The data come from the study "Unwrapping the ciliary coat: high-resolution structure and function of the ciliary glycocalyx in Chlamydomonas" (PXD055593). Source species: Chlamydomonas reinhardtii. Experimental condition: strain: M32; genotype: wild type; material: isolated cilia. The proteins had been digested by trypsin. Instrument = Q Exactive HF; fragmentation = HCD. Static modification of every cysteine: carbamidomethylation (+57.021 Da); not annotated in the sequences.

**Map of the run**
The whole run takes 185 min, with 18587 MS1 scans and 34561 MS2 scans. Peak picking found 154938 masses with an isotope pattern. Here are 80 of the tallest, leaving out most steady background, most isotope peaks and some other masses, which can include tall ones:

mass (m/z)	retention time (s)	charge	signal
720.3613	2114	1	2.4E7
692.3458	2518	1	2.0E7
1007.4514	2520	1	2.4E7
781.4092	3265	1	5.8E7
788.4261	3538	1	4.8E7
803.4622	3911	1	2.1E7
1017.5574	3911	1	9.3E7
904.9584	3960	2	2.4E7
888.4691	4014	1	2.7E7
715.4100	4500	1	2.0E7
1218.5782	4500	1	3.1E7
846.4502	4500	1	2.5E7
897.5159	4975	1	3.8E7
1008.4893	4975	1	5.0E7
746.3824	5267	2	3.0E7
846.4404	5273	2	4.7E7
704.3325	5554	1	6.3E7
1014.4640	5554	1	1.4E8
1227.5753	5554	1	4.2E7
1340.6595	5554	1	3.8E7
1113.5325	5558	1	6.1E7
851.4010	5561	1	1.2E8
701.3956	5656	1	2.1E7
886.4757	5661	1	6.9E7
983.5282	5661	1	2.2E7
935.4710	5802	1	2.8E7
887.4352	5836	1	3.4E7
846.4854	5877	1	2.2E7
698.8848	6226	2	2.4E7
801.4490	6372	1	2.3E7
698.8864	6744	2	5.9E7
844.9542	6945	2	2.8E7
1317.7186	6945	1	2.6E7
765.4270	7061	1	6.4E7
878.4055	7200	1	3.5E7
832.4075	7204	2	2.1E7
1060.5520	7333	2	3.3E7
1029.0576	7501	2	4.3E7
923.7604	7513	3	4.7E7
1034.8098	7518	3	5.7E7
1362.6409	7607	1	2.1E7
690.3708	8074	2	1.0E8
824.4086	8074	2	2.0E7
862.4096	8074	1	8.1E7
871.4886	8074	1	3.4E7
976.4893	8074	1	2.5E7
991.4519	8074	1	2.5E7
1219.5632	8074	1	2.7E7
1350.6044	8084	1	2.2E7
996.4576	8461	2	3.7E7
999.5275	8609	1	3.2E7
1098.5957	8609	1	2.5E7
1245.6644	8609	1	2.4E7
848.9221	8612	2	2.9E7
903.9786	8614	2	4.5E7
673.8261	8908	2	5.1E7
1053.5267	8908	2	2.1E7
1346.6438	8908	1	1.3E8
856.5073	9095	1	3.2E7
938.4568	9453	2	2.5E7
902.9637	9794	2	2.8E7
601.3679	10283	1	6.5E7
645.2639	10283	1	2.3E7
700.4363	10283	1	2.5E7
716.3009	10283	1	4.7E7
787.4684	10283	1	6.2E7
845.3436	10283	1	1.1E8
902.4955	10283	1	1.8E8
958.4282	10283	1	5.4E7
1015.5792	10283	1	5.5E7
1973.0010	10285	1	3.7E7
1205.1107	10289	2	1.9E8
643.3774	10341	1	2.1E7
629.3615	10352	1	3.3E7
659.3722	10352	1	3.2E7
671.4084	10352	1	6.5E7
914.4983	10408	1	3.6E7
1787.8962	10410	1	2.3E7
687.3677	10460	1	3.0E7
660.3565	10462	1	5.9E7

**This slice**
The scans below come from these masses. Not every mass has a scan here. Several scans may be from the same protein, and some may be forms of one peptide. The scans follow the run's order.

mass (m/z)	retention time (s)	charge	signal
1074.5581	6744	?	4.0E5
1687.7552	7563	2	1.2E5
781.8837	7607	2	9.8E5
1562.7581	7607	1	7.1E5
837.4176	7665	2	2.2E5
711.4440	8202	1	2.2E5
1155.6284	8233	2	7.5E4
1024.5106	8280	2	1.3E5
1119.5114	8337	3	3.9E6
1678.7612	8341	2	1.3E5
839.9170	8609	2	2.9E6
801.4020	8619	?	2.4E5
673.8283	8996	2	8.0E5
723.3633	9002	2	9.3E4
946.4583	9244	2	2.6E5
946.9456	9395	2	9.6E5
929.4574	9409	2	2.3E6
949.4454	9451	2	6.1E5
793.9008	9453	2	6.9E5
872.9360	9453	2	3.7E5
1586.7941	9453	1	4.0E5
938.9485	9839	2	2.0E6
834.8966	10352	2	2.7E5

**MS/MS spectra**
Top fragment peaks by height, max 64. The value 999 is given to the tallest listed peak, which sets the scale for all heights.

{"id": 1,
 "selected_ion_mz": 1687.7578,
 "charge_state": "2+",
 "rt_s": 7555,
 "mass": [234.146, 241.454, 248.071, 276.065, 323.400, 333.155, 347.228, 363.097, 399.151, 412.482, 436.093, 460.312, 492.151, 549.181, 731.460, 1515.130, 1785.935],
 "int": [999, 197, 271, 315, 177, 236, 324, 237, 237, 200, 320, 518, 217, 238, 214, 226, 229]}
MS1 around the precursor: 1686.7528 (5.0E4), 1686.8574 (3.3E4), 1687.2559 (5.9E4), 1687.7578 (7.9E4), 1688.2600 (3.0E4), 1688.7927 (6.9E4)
Explained peaks: y2 234.146 | y4 460.312 | y3 347.228 | int(CDC) 436.093 | int(CD) 276.065 | int(SC) 248.071 | int(CDCL) 549.181 | int(SCD) 363.097 | b4-18 399.151 | int(QGF) 333.155 | y7 731.460
Call: EAESCDCLQGFQVCHSLGGGTGSGM[Oxidation]GTLLISK with an M+2 precursor
How sure: uncertain

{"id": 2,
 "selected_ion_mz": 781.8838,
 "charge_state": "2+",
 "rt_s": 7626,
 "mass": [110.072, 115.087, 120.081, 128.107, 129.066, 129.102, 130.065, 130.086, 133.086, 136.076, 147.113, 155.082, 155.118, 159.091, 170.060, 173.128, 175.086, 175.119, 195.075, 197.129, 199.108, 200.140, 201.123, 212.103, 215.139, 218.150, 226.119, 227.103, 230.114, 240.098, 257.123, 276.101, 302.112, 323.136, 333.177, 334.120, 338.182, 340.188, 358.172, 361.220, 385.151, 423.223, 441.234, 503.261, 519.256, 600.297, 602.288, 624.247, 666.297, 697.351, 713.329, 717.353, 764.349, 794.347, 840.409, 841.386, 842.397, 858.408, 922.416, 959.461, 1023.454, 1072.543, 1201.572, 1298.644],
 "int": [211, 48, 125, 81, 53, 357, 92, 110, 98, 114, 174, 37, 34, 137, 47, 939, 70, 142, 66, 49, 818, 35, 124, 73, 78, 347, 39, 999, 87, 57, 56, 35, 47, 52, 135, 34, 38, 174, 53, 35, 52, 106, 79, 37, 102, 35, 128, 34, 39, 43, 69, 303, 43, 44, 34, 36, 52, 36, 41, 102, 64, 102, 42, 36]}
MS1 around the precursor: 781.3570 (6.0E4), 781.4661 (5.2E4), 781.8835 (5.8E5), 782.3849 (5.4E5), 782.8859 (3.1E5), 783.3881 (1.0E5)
Explained peaks: a2 173.128 | y1-18 129.102 | y2 218.150 | int(PEL) 340.188 | y1 147.113 | imm. W 159.091 | y3 333.177 | b2 201.123 | y1-17 130.086 | y9-64 1072.543 | y8-64 959.461 | y4 519.256 | int(PELT) 441.234 | y8 1023.454 | int(TQQ) 358.172 | y6 794.347 | int(PELTQQ) 697.351 | y7 922.416 | y5 666.297 | y7-64 858.408 | y11-64 1298.644 | y2-18 200.140
Call: TVPELTQQM[Oxidation]WDAK
How sure: secure

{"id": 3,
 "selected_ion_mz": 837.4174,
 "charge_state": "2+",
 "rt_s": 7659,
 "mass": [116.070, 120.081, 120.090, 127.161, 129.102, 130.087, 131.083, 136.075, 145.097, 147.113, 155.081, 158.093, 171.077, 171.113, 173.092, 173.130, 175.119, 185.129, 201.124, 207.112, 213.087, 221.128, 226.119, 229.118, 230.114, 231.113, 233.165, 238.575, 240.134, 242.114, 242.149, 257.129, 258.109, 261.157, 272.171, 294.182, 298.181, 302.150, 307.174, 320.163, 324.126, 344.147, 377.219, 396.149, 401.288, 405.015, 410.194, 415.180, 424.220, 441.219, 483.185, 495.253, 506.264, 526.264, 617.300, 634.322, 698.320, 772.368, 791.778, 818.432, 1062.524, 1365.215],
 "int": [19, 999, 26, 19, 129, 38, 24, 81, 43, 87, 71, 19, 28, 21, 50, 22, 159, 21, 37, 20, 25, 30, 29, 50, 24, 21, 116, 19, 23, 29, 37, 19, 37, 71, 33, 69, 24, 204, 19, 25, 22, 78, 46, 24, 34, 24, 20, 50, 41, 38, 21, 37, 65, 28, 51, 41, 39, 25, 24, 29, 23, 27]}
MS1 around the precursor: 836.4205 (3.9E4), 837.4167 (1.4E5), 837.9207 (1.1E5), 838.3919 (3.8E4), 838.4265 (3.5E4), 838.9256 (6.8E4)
Explained peaks: imm. F 120.081 | b3-18 302.150 | y1-18 129.102 | y1 147.113 | b2-18 155.081 | y2 294.182 | y4-64 506.264 | b2 173.092 | y3-64 377.219 | a2 145.097 | y5-64 634.322 | y5 698.320 | y3 441.219 | y1-17 130.087 | int(IQ) 242.149 | int(QE) 258.109 | b3 320.163 | int(QE-28) 230.114 | int(AI) 185.129 | int(IG) 171.113
Call: ATFIGNSTAIQEM[Oxidation]FK
How sure: favoured

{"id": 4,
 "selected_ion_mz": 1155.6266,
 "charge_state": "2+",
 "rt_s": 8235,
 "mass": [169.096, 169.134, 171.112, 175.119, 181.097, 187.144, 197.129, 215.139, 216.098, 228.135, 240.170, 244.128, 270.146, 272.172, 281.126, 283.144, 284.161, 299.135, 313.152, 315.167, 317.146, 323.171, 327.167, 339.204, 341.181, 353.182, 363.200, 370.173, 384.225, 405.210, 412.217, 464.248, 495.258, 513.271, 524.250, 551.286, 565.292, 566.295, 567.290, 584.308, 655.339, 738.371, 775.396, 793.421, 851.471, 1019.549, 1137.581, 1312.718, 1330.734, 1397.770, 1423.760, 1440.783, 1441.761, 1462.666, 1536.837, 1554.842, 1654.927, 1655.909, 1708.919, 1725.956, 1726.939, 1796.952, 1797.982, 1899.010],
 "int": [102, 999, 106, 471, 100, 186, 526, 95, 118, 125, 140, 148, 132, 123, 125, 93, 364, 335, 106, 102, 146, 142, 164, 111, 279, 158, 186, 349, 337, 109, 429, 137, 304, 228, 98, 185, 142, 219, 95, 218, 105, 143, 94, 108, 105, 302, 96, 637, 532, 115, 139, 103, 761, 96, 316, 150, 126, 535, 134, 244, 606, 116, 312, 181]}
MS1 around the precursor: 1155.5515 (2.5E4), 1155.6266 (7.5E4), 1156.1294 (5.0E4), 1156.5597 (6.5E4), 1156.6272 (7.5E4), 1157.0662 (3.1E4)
Explained peaks: y1 175.119 | b3 412.217 | b2 284.161 | a3 384.225 | int(QTS-18) 299.135 | y18 1797.982 | b4-18 495.258 | int(TAAP) 341.181 | b4 513.271 | y19 1899.010 | int(TGPA) 327.167 | y16 1554.842 | int(TAA) 244.128 | int(QTS) 317.146 | int(GPAP) 323.171 | y2 272.172 | int(GTG) 216.098 | int(GTGP) 313.152 | y7 655.339
Call: [Acetyl]-LQQTSRTAAPRQGAFGTGPAPR
How sure: uncertain

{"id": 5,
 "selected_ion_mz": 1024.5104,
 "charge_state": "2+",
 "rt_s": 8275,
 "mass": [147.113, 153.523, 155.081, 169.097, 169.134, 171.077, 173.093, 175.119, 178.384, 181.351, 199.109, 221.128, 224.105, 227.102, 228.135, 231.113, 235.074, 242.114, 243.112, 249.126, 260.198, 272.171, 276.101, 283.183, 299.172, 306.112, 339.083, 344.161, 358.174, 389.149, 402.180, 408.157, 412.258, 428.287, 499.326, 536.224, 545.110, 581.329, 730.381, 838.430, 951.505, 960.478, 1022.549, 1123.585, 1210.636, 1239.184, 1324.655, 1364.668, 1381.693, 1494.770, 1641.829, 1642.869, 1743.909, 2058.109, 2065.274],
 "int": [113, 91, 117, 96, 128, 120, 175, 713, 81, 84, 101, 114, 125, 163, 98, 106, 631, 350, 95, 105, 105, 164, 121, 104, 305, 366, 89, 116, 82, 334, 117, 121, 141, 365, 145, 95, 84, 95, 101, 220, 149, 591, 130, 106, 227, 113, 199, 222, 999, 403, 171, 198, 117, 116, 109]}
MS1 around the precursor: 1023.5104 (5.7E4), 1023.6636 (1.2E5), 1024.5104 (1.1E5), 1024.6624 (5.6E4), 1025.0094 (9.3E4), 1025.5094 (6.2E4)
Explained peaks: y12 1381.693 | y1 175.119 | b2 235.074 | y13 1494.770 | b3 306.112 | b3-64 242.114 | b4-18 389.149 | y10 1210.636 | y12-17 1364.668 | y6 838.430 | y11 1324.655 | int(AT) 173.093 | y14 1641.829 | y7 951.505 | y8 1022.549 | int(EMF) 408.157 | b2-64 171.077 | int(AT-18) 155.081 | int(TF-28) 221.128 | y9 1123.585 | int(TF-18) 231.113 | int(TF) 249.126 | b5-18 536.224 | y4 581.329
Call: M[Oxidation]SATFIGNSTAIQEMFKR
How sure: secure

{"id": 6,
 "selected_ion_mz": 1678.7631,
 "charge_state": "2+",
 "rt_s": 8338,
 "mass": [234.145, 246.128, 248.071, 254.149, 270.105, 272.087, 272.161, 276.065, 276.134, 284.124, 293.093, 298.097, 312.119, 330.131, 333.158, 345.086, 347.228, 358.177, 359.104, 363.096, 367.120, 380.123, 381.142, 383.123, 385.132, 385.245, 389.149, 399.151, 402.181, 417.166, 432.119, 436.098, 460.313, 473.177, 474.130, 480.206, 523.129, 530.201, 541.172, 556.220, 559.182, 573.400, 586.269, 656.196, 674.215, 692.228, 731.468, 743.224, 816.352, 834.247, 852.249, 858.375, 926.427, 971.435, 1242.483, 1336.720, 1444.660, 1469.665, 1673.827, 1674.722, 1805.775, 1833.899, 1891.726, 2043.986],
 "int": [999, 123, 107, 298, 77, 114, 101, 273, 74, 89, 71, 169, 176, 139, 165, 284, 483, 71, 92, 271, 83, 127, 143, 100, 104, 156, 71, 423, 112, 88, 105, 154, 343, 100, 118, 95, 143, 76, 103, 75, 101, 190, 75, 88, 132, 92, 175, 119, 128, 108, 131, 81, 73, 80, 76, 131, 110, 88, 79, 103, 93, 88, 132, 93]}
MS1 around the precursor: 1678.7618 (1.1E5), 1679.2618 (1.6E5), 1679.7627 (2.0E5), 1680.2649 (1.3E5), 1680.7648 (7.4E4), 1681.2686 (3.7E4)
Explained peaks: y2 234.145 | y3 347.228 | b4-18 399.151 | y4 460.313 | int(GTL-18) 254.149 | int(SCD-18) 345.086 | int(SCD) 363.096 | y5 573.400 | b3-18 312.119 | y7 731.468 | int(QGF) 333.158 | int(GTLL) 385.245 | int(CDC) 436.098 | int(SCDC) 523.129 | b3 330.131 | b6-18 674.215 | b16-17 1891.726 | b7 852.249 | int(CLQ) 402.181 | b7-18 834.247 | int(CHS) 385.132 | int(GTL) 272.161 | b5-18 559.182 | b6 692.228 | b4 417.166 | int(CHS-18) 367.120 | int(DCL) 389.149
Call: EAESCDCLQGFQVCHSLGGGTGSGMGTLLISK
How sure: probable

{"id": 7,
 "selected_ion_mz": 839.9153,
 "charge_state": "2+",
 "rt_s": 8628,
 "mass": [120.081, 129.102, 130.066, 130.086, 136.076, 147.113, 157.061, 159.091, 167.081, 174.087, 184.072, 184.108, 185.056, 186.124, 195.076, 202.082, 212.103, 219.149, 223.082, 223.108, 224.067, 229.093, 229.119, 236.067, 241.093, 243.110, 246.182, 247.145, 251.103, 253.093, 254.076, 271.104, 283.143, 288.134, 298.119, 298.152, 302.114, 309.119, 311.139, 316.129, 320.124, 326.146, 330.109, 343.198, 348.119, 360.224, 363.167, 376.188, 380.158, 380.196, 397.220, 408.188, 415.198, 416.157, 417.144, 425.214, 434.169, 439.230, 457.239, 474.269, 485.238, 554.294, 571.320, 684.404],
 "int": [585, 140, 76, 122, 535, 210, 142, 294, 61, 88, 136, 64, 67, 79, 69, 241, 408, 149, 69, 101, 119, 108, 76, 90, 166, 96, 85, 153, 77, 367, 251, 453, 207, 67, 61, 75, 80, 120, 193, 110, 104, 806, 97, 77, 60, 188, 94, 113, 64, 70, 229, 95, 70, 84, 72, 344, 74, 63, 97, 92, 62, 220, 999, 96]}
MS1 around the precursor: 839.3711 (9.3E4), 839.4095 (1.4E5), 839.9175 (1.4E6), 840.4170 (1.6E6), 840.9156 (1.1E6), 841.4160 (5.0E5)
Explained peaks: y5 571.320 | int(PNN) 326.146 | imm. F 120.081 | imm. Y 136.076 | b3 271.104 | int(PN) 212.103 | b3-18 253.093 | int(PNNV) 425.214 | imm. W 159.091 | b3-17 254.076 | b2 202.082 | int(WIP) 397.220 | y5-17 554.294 | y1 147.113 | int(YF-28) 283.143 | int(YF) 311.139 | y3 360.224 | int(FV) 247.145 | int(FV-28) 219.149 | int(SS[Dehydrated]) 157.061 | y1-18 129.102 | b2-18 184.072 | y1-17 130.086 | int(FVE) 376.188 | int(EW) 316.129 | int(NN) 229.093 | int(SS[Dehydrated]Y) 320.124 | y4-17 457.239 | y6 684.404 | a3 243.110 | y4 474.269 | a2 174.087 | y2 246.182 | b4-18 416.157 | int(SS[Dehydrated]Y-18) 302.114 | y3-17 343.198 | int(VE) 229.119 | b4 434.169 | b4-17 417.144 | int(VEW) 415.198 | b2-17 185.056 | int(EW-28) 288.134 | int(S[Dehydrated]YF) 380.158 | int(PN-28) 184.108 | int(IPNN) 439.230 | int(EW-18) 298.119
Call: NSS[Dehydrated]YFVEWIPNNVK
How sure: probable

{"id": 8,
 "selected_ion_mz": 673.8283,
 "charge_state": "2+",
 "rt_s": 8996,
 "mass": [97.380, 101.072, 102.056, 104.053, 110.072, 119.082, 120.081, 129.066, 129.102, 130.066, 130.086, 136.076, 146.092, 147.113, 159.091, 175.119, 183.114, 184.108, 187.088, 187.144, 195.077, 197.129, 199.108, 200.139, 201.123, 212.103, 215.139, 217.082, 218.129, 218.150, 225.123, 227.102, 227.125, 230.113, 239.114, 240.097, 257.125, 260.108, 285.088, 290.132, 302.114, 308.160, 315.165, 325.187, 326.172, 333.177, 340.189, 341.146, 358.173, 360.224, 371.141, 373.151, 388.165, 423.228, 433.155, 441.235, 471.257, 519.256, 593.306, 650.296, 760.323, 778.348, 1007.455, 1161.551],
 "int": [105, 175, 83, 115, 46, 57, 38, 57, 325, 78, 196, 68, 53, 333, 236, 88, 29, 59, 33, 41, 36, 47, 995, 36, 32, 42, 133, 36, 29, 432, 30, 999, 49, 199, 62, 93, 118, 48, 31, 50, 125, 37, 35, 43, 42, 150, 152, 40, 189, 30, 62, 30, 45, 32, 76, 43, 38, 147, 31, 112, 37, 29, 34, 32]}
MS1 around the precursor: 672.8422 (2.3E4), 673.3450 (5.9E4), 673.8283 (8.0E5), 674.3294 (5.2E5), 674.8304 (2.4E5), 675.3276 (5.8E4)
Compared with scan 2, the neutral mass is about 216.11 Da lighter. The peaks in common include scan 2's y1, y2, y3 and y4.
Explained peaks: b2 227.102 | a2 199.108 | y2 218.150 | y1 147.113 | y1-18 129.102 | imm. W 159.091 | int(TQ) 230.113 | y1-17 130.086 | int(TQQ) 358.173 | imm. Q 101.072 | b3 340.189 | y3 333.177 | y4 519.256 | int(LT) 215.139 | int(WD) 302.114 | int(QQ) 257.125 | imm. M 104.053 | y5 650.296 | imm. E 102.056 | int(MWD) 433.155 | int(QM) 260.108 | int(LT-18) 197.129 | int(QQM) 388.165 | b4 441.235 | int(TQ-18) 212.103 | int(LT-28) 187.144 | int(LTQQ) 471.257 | y2-18 200.139 | y3-18 315.165 | y8 1007.455 | b4-18 423.228 | y2-17 201.123 | int(WDA) 373.151 | y6 778.348
Call: PELTQQMWDAK
How sure: secure

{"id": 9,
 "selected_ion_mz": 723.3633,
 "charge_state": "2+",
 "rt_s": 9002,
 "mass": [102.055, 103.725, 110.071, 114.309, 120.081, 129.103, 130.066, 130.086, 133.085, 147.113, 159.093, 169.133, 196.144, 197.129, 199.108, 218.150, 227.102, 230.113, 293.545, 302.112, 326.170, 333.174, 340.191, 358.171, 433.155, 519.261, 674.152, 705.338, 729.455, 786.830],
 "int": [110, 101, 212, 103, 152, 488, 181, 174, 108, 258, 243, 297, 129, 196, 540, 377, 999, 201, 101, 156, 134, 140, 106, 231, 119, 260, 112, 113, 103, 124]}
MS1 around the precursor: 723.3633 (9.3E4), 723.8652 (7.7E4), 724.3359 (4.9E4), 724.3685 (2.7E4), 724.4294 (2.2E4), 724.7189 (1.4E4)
Compared with scan 8, the neutral mass is about 99.07 Da heavier. Recurring here: that scan's y1, y2, y3 and y4. Moved by the same mass: scan 8's b2 to 326.170 (b3 here).
Explained peaks: y1-18 129.103 | y2 218.150 | a2 169.133 | y4 519.261 | y1 147.113 | imm. W 159.093 | int(TQQ) 358.171 | b2 197.129 | y1-17 130.086 | y3 333.174 | b3 326.170 | int(MWD) 433.155 | imm. E 102.055
Call: VPELTQQMWDAK
How sure: secure

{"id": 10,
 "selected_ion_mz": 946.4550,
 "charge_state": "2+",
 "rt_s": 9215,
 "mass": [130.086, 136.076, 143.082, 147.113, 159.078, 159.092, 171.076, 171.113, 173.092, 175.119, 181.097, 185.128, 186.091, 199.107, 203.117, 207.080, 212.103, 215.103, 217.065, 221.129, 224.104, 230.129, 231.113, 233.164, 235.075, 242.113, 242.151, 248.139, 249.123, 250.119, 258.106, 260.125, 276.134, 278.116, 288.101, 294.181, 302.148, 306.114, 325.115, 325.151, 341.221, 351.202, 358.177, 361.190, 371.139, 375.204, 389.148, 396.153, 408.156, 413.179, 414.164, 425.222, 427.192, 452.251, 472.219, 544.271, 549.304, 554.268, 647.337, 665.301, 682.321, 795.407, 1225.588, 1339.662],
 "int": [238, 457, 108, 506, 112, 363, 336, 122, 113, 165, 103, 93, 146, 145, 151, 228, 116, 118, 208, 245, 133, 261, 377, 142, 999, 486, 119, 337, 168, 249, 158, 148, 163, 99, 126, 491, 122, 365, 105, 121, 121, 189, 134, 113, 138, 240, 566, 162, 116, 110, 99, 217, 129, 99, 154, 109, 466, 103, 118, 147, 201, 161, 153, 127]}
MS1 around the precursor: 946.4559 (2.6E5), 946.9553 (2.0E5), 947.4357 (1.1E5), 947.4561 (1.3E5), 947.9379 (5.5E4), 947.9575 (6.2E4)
Against scan 5, the neutral mass is about 156.11 Da lighter. Shared peaks include that scan's b2 and b3. Shifted by that mass: that scan's y4 to 425.222 (y3 here), y6 to 682.321 (y5 here), y7 to 795.407 (y6 here), y12 to 1225.588 (y11 here).
Explained peaks: b2 235.075 | b4-18 389.148 | y1 147.113 | y2 294.181 | b3-64 242.113 | b3 306.114 | b2-64 171.076 | y1-17 130.086 | a2 207.080 | y3 425.222 | b2-18 217.065 | y5 682.321 | y6 795.407 | y11 1225.588 | int(SAT) 260.125 | y5-17 665.301 | b3-18 288.101 | int(EMF) 408.156 | y4 554.268 | a3 278.116
Call: M[Oxidation]SATFIGNSTAIQEMFK
How sure: secure

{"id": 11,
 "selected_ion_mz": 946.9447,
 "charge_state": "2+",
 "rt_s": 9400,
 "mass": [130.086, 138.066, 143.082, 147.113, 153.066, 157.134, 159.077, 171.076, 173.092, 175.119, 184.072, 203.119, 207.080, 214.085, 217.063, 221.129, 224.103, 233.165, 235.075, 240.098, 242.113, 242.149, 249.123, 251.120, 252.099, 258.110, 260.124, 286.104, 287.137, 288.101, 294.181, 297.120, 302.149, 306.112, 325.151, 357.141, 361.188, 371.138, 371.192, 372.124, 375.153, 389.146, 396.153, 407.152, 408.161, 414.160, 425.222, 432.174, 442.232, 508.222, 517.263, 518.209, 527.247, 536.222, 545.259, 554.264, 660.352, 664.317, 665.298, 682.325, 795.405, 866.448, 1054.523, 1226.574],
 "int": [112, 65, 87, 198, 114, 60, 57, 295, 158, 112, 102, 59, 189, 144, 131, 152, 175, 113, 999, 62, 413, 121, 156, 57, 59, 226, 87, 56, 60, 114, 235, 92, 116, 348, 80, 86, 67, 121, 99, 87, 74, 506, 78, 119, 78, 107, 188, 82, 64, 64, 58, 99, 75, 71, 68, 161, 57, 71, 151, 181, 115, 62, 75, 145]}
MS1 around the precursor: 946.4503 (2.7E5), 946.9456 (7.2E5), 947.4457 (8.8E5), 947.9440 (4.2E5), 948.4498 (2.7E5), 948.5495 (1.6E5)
Relative to scan 10, the neutral mass is about 0.98 Da heavier. Shared peaks include scan 10's b2, b3, y1, y2, y3, y4, y5 and y6. Moved by the same mass: scan 10's y11 to 1226.574.
Explained peaks: b2 235.075 | b4-18 389.146 | b3-64 242.113 | b3 306.112 | b2-64 171.076 | y2 294.181 | int(QE) 258.110 | y1 147.113 | a2 207.080 | y3 425.222 | y5 682.325 | y4 554.264 | int(AT) 173.092 | int(TF) 249.123 | int(TF-28) 221.129 | y5-17 665.298 | y11 1226.574 | b2-18 217.063 | int(IQ) 242.149 | y6 795.405 | b3-18 288.101 | y1-17 130.086 | int(IQE) 371.192 | int(SAT) 260.124 | int(EMF) 408.161 | y9 1054.523 | int(N[Deamidated]STA) 375.153 | b5-18 536.222 | y5-18 664.317 | int(AIQE) 442.232 | y7 866.448 | int(QE-18) 240.098 | int(SA) 159.077
Call: M[Oxidation]SATFIGN[Deamidated]STAIQEMFK
How sure: secure

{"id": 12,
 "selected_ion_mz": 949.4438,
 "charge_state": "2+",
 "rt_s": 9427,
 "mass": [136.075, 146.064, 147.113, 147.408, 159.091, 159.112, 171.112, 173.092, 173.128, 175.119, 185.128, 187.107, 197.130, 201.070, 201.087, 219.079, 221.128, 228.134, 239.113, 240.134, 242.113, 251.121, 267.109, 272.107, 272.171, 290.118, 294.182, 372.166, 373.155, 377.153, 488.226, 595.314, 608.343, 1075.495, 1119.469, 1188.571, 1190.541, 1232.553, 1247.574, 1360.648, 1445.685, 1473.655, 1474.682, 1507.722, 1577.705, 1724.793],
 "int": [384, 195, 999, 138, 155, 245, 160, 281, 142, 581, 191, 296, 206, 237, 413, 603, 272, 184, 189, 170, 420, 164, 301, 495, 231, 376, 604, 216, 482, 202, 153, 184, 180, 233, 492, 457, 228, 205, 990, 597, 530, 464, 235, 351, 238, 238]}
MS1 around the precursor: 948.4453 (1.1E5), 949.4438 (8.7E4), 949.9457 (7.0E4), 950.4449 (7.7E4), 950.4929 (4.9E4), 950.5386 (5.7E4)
Explained peaks: y1 147.113 | y11 1247.574 | y2 294.182 | b2 219.079 | y12 1360.648 | b3-18 272.107 | b4-18 373.155 | b14 1473.655 | b3 290.118 | y13 1507.722 | int(AT) 173.092 | b2-18 201.070 | y10 1190.541 | int(AI) 185.128 | int(IG) 171.112
Call: MSATFIGNSTAIQEMFK + a sodium ion in place of a proton (+21.982 Da) (site open)
How sure: probable

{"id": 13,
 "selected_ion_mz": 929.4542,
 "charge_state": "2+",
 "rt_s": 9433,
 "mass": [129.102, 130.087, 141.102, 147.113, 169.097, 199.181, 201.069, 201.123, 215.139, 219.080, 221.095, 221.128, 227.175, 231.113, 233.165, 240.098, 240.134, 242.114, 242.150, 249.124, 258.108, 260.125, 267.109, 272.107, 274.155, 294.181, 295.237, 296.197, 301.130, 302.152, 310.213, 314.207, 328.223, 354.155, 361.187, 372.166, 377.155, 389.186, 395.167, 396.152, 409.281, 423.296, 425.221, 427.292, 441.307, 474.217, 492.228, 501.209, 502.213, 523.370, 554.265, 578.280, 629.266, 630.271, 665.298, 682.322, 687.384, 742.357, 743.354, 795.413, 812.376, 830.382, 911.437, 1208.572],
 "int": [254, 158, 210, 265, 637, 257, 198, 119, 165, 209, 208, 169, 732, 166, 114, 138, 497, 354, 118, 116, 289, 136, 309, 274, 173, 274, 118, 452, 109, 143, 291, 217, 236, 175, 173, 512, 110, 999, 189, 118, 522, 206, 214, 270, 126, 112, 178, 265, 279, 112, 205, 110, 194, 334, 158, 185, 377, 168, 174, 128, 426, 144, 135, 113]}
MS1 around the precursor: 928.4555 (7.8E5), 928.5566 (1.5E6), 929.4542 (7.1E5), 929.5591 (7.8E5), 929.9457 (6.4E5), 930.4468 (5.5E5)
Against scan 10, the neutral mass is about 34.00 Da lighter. The peaks in common include scan 10's y1, y2, y3, y4, y5 and y6.
Explained peaks: b5-18 502.213 | b3-18 272.107 | y2 294.181 | y1 147.113 | y1-18 129.102 | y3 425.221 | b2 219.080 | y4 554.265 | b2-18 201.069 | y5 682.322 | y1-17 130.087 | y5-17 665.298 | y6 795.413 | y11-17 1208.572
Call: MSAT[Dehydrated]FIGNSTAIQEMFK
How sure: favoured
Runners-up: MS[Dehydrated]ATFIGNSTAIQEMFK (outside chance)

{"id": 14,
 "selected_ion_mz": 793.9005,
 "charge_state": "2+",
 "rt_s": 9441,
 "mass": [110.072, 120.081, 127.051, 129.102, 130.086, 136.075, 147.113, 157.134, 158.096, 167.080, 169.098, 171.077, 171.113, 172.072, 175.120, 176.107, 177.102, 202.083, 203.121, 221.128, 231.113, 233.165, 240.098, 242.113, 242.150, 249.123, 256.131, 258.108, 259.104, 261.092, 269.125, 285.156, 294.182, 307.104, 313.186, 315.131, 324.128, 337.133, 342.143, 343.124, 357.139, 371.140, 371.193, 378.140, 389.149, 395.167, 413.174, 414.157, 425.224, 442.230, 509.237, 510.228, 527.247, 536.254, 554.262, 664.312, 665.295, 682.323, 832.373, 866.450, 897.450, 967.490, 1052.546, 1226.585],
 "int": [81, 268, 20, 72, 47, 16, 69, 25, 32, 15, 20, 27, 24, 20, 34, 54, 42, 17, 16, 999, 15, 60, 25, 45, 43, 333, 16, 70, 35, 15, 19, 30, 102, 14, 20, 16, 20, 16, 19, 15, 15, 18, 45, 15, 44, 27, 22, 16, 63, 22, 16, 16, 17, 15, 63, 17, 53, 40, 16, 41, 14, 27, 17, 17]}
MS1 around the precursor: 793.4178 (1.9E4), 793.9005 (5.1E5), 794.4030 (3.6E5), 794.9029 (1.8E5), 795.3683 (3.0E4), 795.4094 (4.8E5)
Against scan 10, this peptide measures about 305.11 Da lighter. Recurring here: scan 10's y1, y2, y3, y4 and y5.
Explained peaks: a2 221.128 | b2 249.123 | imm. F 120.081 | y2 294.182 | y1-18 129.102 | int(QE) 258.108 | y1 147.113 | y3 425.224 | y4 554.262 | y5-17 665.295 | y1-17 130.086 | int(IQE) 371.193 | int(QEM) 389.149 | int(IQ) 242.150 | y7 866.450 | y5 682.323 | int(GNS) 259.104 | int(IGN) 285.156 | y8 967.490 | int(QE-18) 240.098 | int(IG) 171.113 | int(AIQE) 442.230 | int(AIQ) 313.186 | int(GN) 172.072 | int(QEM-18) 371.140 | int(NS) 202.083 | y5-18 664.312 | y4-18 536.254 | b2-18 231.113 | int(EM) 261.092
Call: TFIGNSTAIQEMFK
How sure: secure

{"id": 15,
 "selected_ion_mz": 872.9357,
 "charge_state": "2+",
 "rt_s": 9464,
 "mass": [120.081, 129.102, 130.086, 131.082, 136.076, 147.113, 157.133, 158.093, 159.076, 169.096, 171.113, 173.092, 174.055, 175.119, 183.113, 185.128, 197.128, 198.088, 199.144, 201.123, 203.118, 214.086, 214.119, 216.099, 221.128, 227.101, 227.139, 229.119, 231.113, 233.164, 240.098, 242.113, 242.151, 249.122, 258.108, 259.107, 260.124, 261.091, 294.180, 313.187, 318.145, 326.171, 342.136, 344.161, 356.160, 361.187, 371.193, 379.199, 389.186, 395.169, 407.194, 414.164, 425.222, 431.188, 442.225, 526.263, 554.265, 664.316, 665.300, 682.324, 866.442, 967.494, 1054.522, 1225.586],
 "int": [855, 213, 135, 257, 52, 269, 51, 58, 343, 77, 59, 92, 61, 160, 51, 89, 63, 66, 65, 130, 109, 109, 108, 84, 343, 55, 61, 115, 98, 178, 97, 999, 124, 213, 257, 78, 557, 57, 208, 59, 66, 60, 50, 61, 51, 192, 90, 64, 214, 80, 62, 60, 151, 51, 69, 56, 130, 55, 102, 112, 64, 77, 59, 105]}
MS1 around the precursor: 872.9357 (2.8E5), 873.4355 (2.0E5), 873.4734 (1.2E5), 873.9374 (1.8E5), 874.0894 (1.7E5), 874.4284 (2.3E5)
Relative to scan 14, the neutral mass is about 158.07 Da heavier. The two peak together, so the shorter may have broken off the longer in the ion source. The peaks in common include scan 14's y1, y2, y3, y4, y5, y7 and y8. Shifted by that mass: that scan's b2 to 407.194 (b4 here).
Explained peaks: b3-18 242.113 | imm. F 120.081 | b3 260.124 | int(TF-28) 221.128 | b2 159.076 | y1 147.113 | a2 131.082 | int(QE) 258.108 | b4-18 389.186 | y1-18 129.102 | int(TF) 249.122 | y2 294.180 | y3 425.222 | y1-17 130.086 | y4 554.265 | int(IQ) 242.151 | y5 682.324 | y11 1225.586 | y5-17 665.300 | int(TF-18) 231.113 | int(QE-18) 240.098 | int(AT) 173.092 | int(IQE) 371.193 | int(AI) 185.128 | y8 967.494 | y7 866.442 | a4 379.199 | b4 407.194 | int(AIQ) 313.187 | int(IG) 171.113 | y9 1054.522 | int(EM) 261.091 | y5-18 664.316 | int(AI-28) 157.133
Call: SATFIGNSTAIQEMFK
How sure: secure

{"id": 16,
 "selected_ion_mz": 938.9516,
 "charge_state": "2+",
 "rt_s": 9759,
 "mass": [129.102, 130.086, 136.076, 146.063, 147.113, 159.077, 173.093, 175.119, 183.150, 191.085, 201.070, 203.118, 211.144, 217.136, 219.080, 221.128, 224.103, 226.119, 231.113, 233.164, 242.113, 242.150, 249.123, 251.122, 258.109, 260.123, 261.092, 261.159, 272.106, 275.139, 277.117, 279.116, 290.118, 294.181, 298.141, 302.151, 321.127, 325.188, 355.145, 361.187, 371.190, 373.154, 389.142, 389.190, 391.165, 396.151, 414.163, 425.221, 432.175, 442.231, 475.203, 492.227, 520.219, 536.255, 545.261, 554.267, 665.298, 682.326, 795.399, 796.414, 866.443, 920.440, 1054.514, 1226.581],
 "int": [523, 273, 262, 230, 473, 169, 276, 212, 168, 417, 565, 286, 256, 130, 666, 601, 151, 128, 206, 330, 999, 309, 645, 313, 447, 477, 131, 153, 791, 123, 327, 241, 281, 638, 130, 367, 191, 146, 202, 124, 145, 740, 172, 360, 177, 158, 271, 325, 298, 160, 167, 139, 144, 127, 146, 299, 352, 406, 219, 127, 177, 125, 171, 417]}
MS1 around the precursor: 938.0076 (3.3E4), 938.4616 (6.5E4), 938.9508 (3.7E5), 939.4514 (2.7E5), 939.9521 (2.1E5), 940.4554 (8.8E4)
Against scan 11, this peptide measures about 15.99 Da lighter. The peaks in common include that scan's y2, y3, y4, y5, y6, y7, y9 and y11. Shifted by that mass: scan 11's b3 to 290.118.
Explained peaks: int(SAT-18) 242.113 | b3-18 272.106 | b4-18 373.154 | b2 219.080 | y2 294.181 | b2-18 201.070 | y1-18 129.102 | int(SAT) 260.123 | y1 147.113 | y11 1226.581 | a2 191.085 | y5 682.326 | y5-17 665.298 | y3 425.221 | y4 554.267 | b3 290.118 | y1-17 130.086 | y6 795.399 | y7 866.443 | b4 391.165 | y9 1054.514 | int(AIQE) 442.231 | int(IQE) 371.190 | b5-18 520.219 | y4-18 536.255
Call: MSATFIGN[Deamidated]STAIQEMFK
How sure: probable

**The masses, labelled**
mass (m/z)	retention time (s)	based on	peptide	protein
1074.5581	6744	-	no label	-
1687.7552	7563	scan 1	EAESCDCLQGFQVCHSLGGGTGSGM[Oxidation]GTLLISK with an M+2 precursor (uncertain)	TUBB1, if the peptide is right
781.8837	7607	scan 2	TVPELTQQM[Oxidation]WDAK	TUBB1
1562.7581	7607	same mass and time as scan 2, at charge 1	TVPELTQQM[Oxidation]WDAK	TUBB1
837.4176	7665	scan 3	ATFIGNSTAIQEM[Oxidation]FK (uncertain)	TUBB1, if the peptide is right
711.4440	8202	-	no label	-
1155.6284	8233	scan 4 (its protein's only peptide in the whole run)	[Acetyl]-LQQTSRTAAPRQGAFGTGPAPR (uncertain)	PsbP C-terminal domain-containing protein (A8IHH9), if the peptide is right (rests on one peptide)
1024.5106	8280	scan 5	M[Oxidation]SATFIGNSTAIQEMFKR	TUBB1
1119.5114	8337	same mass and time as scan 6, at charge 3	EAESCDCLQGFQVCHSLGGGTGSGMGTLLISK	TUBB1
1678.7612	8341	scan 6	EAESCDCLQGFQVCHSLGGGTGSGMGTLLISK	TUBB1
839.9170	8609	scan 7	NSS[Dehydrated]YFVEWIPNNVK	TUBB1
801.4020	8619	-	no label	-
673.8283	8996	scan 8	PELTQQMWDAK	TUBB1
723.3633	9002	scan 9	VPELTQQMWDAK	TUBB1
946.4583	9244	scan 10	M[Oxidation]SATFIGNSTAIQEMFK	TUBB1
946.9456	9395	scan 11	M[Oxidation]SATFIGN[Deamidated]STAIQEMFK	TUBB1
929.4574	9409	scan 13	MSAT[Dehydrated]FIGNSTAIQEMFK (site uncertain)	TUBB1
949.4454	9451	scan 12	MSATFIGNSTAIQEMFK and a sodium ion in place of a proton (+21.982 Da), position not fixed by the fragments	TUBB1
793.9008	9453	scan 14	TFIGNSTAIQEMFK	TUBB1
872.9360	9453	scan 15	SATFIGNSTAIQEMFK	TUBB1
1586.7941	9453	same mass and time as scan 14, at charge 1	TFIGNSTAIQEMFK	TUBB1
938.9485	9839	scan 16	MSATFIGN[Deamidated]STAIQEMFK	TUBB1
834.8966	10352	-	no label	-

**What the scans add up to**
- Scans 2, 5, 6, 7, 8, 9, 10, 11, 12, 13, 14, 15 and 16: 9 peptides of Tubulin beta-1/beta-2 chain (TUBB1, P04690). These scans cover residues 123-154, 285-297, 337-350 and 363-380 of its 443 residues. Scans 1 and 3 may belong here too.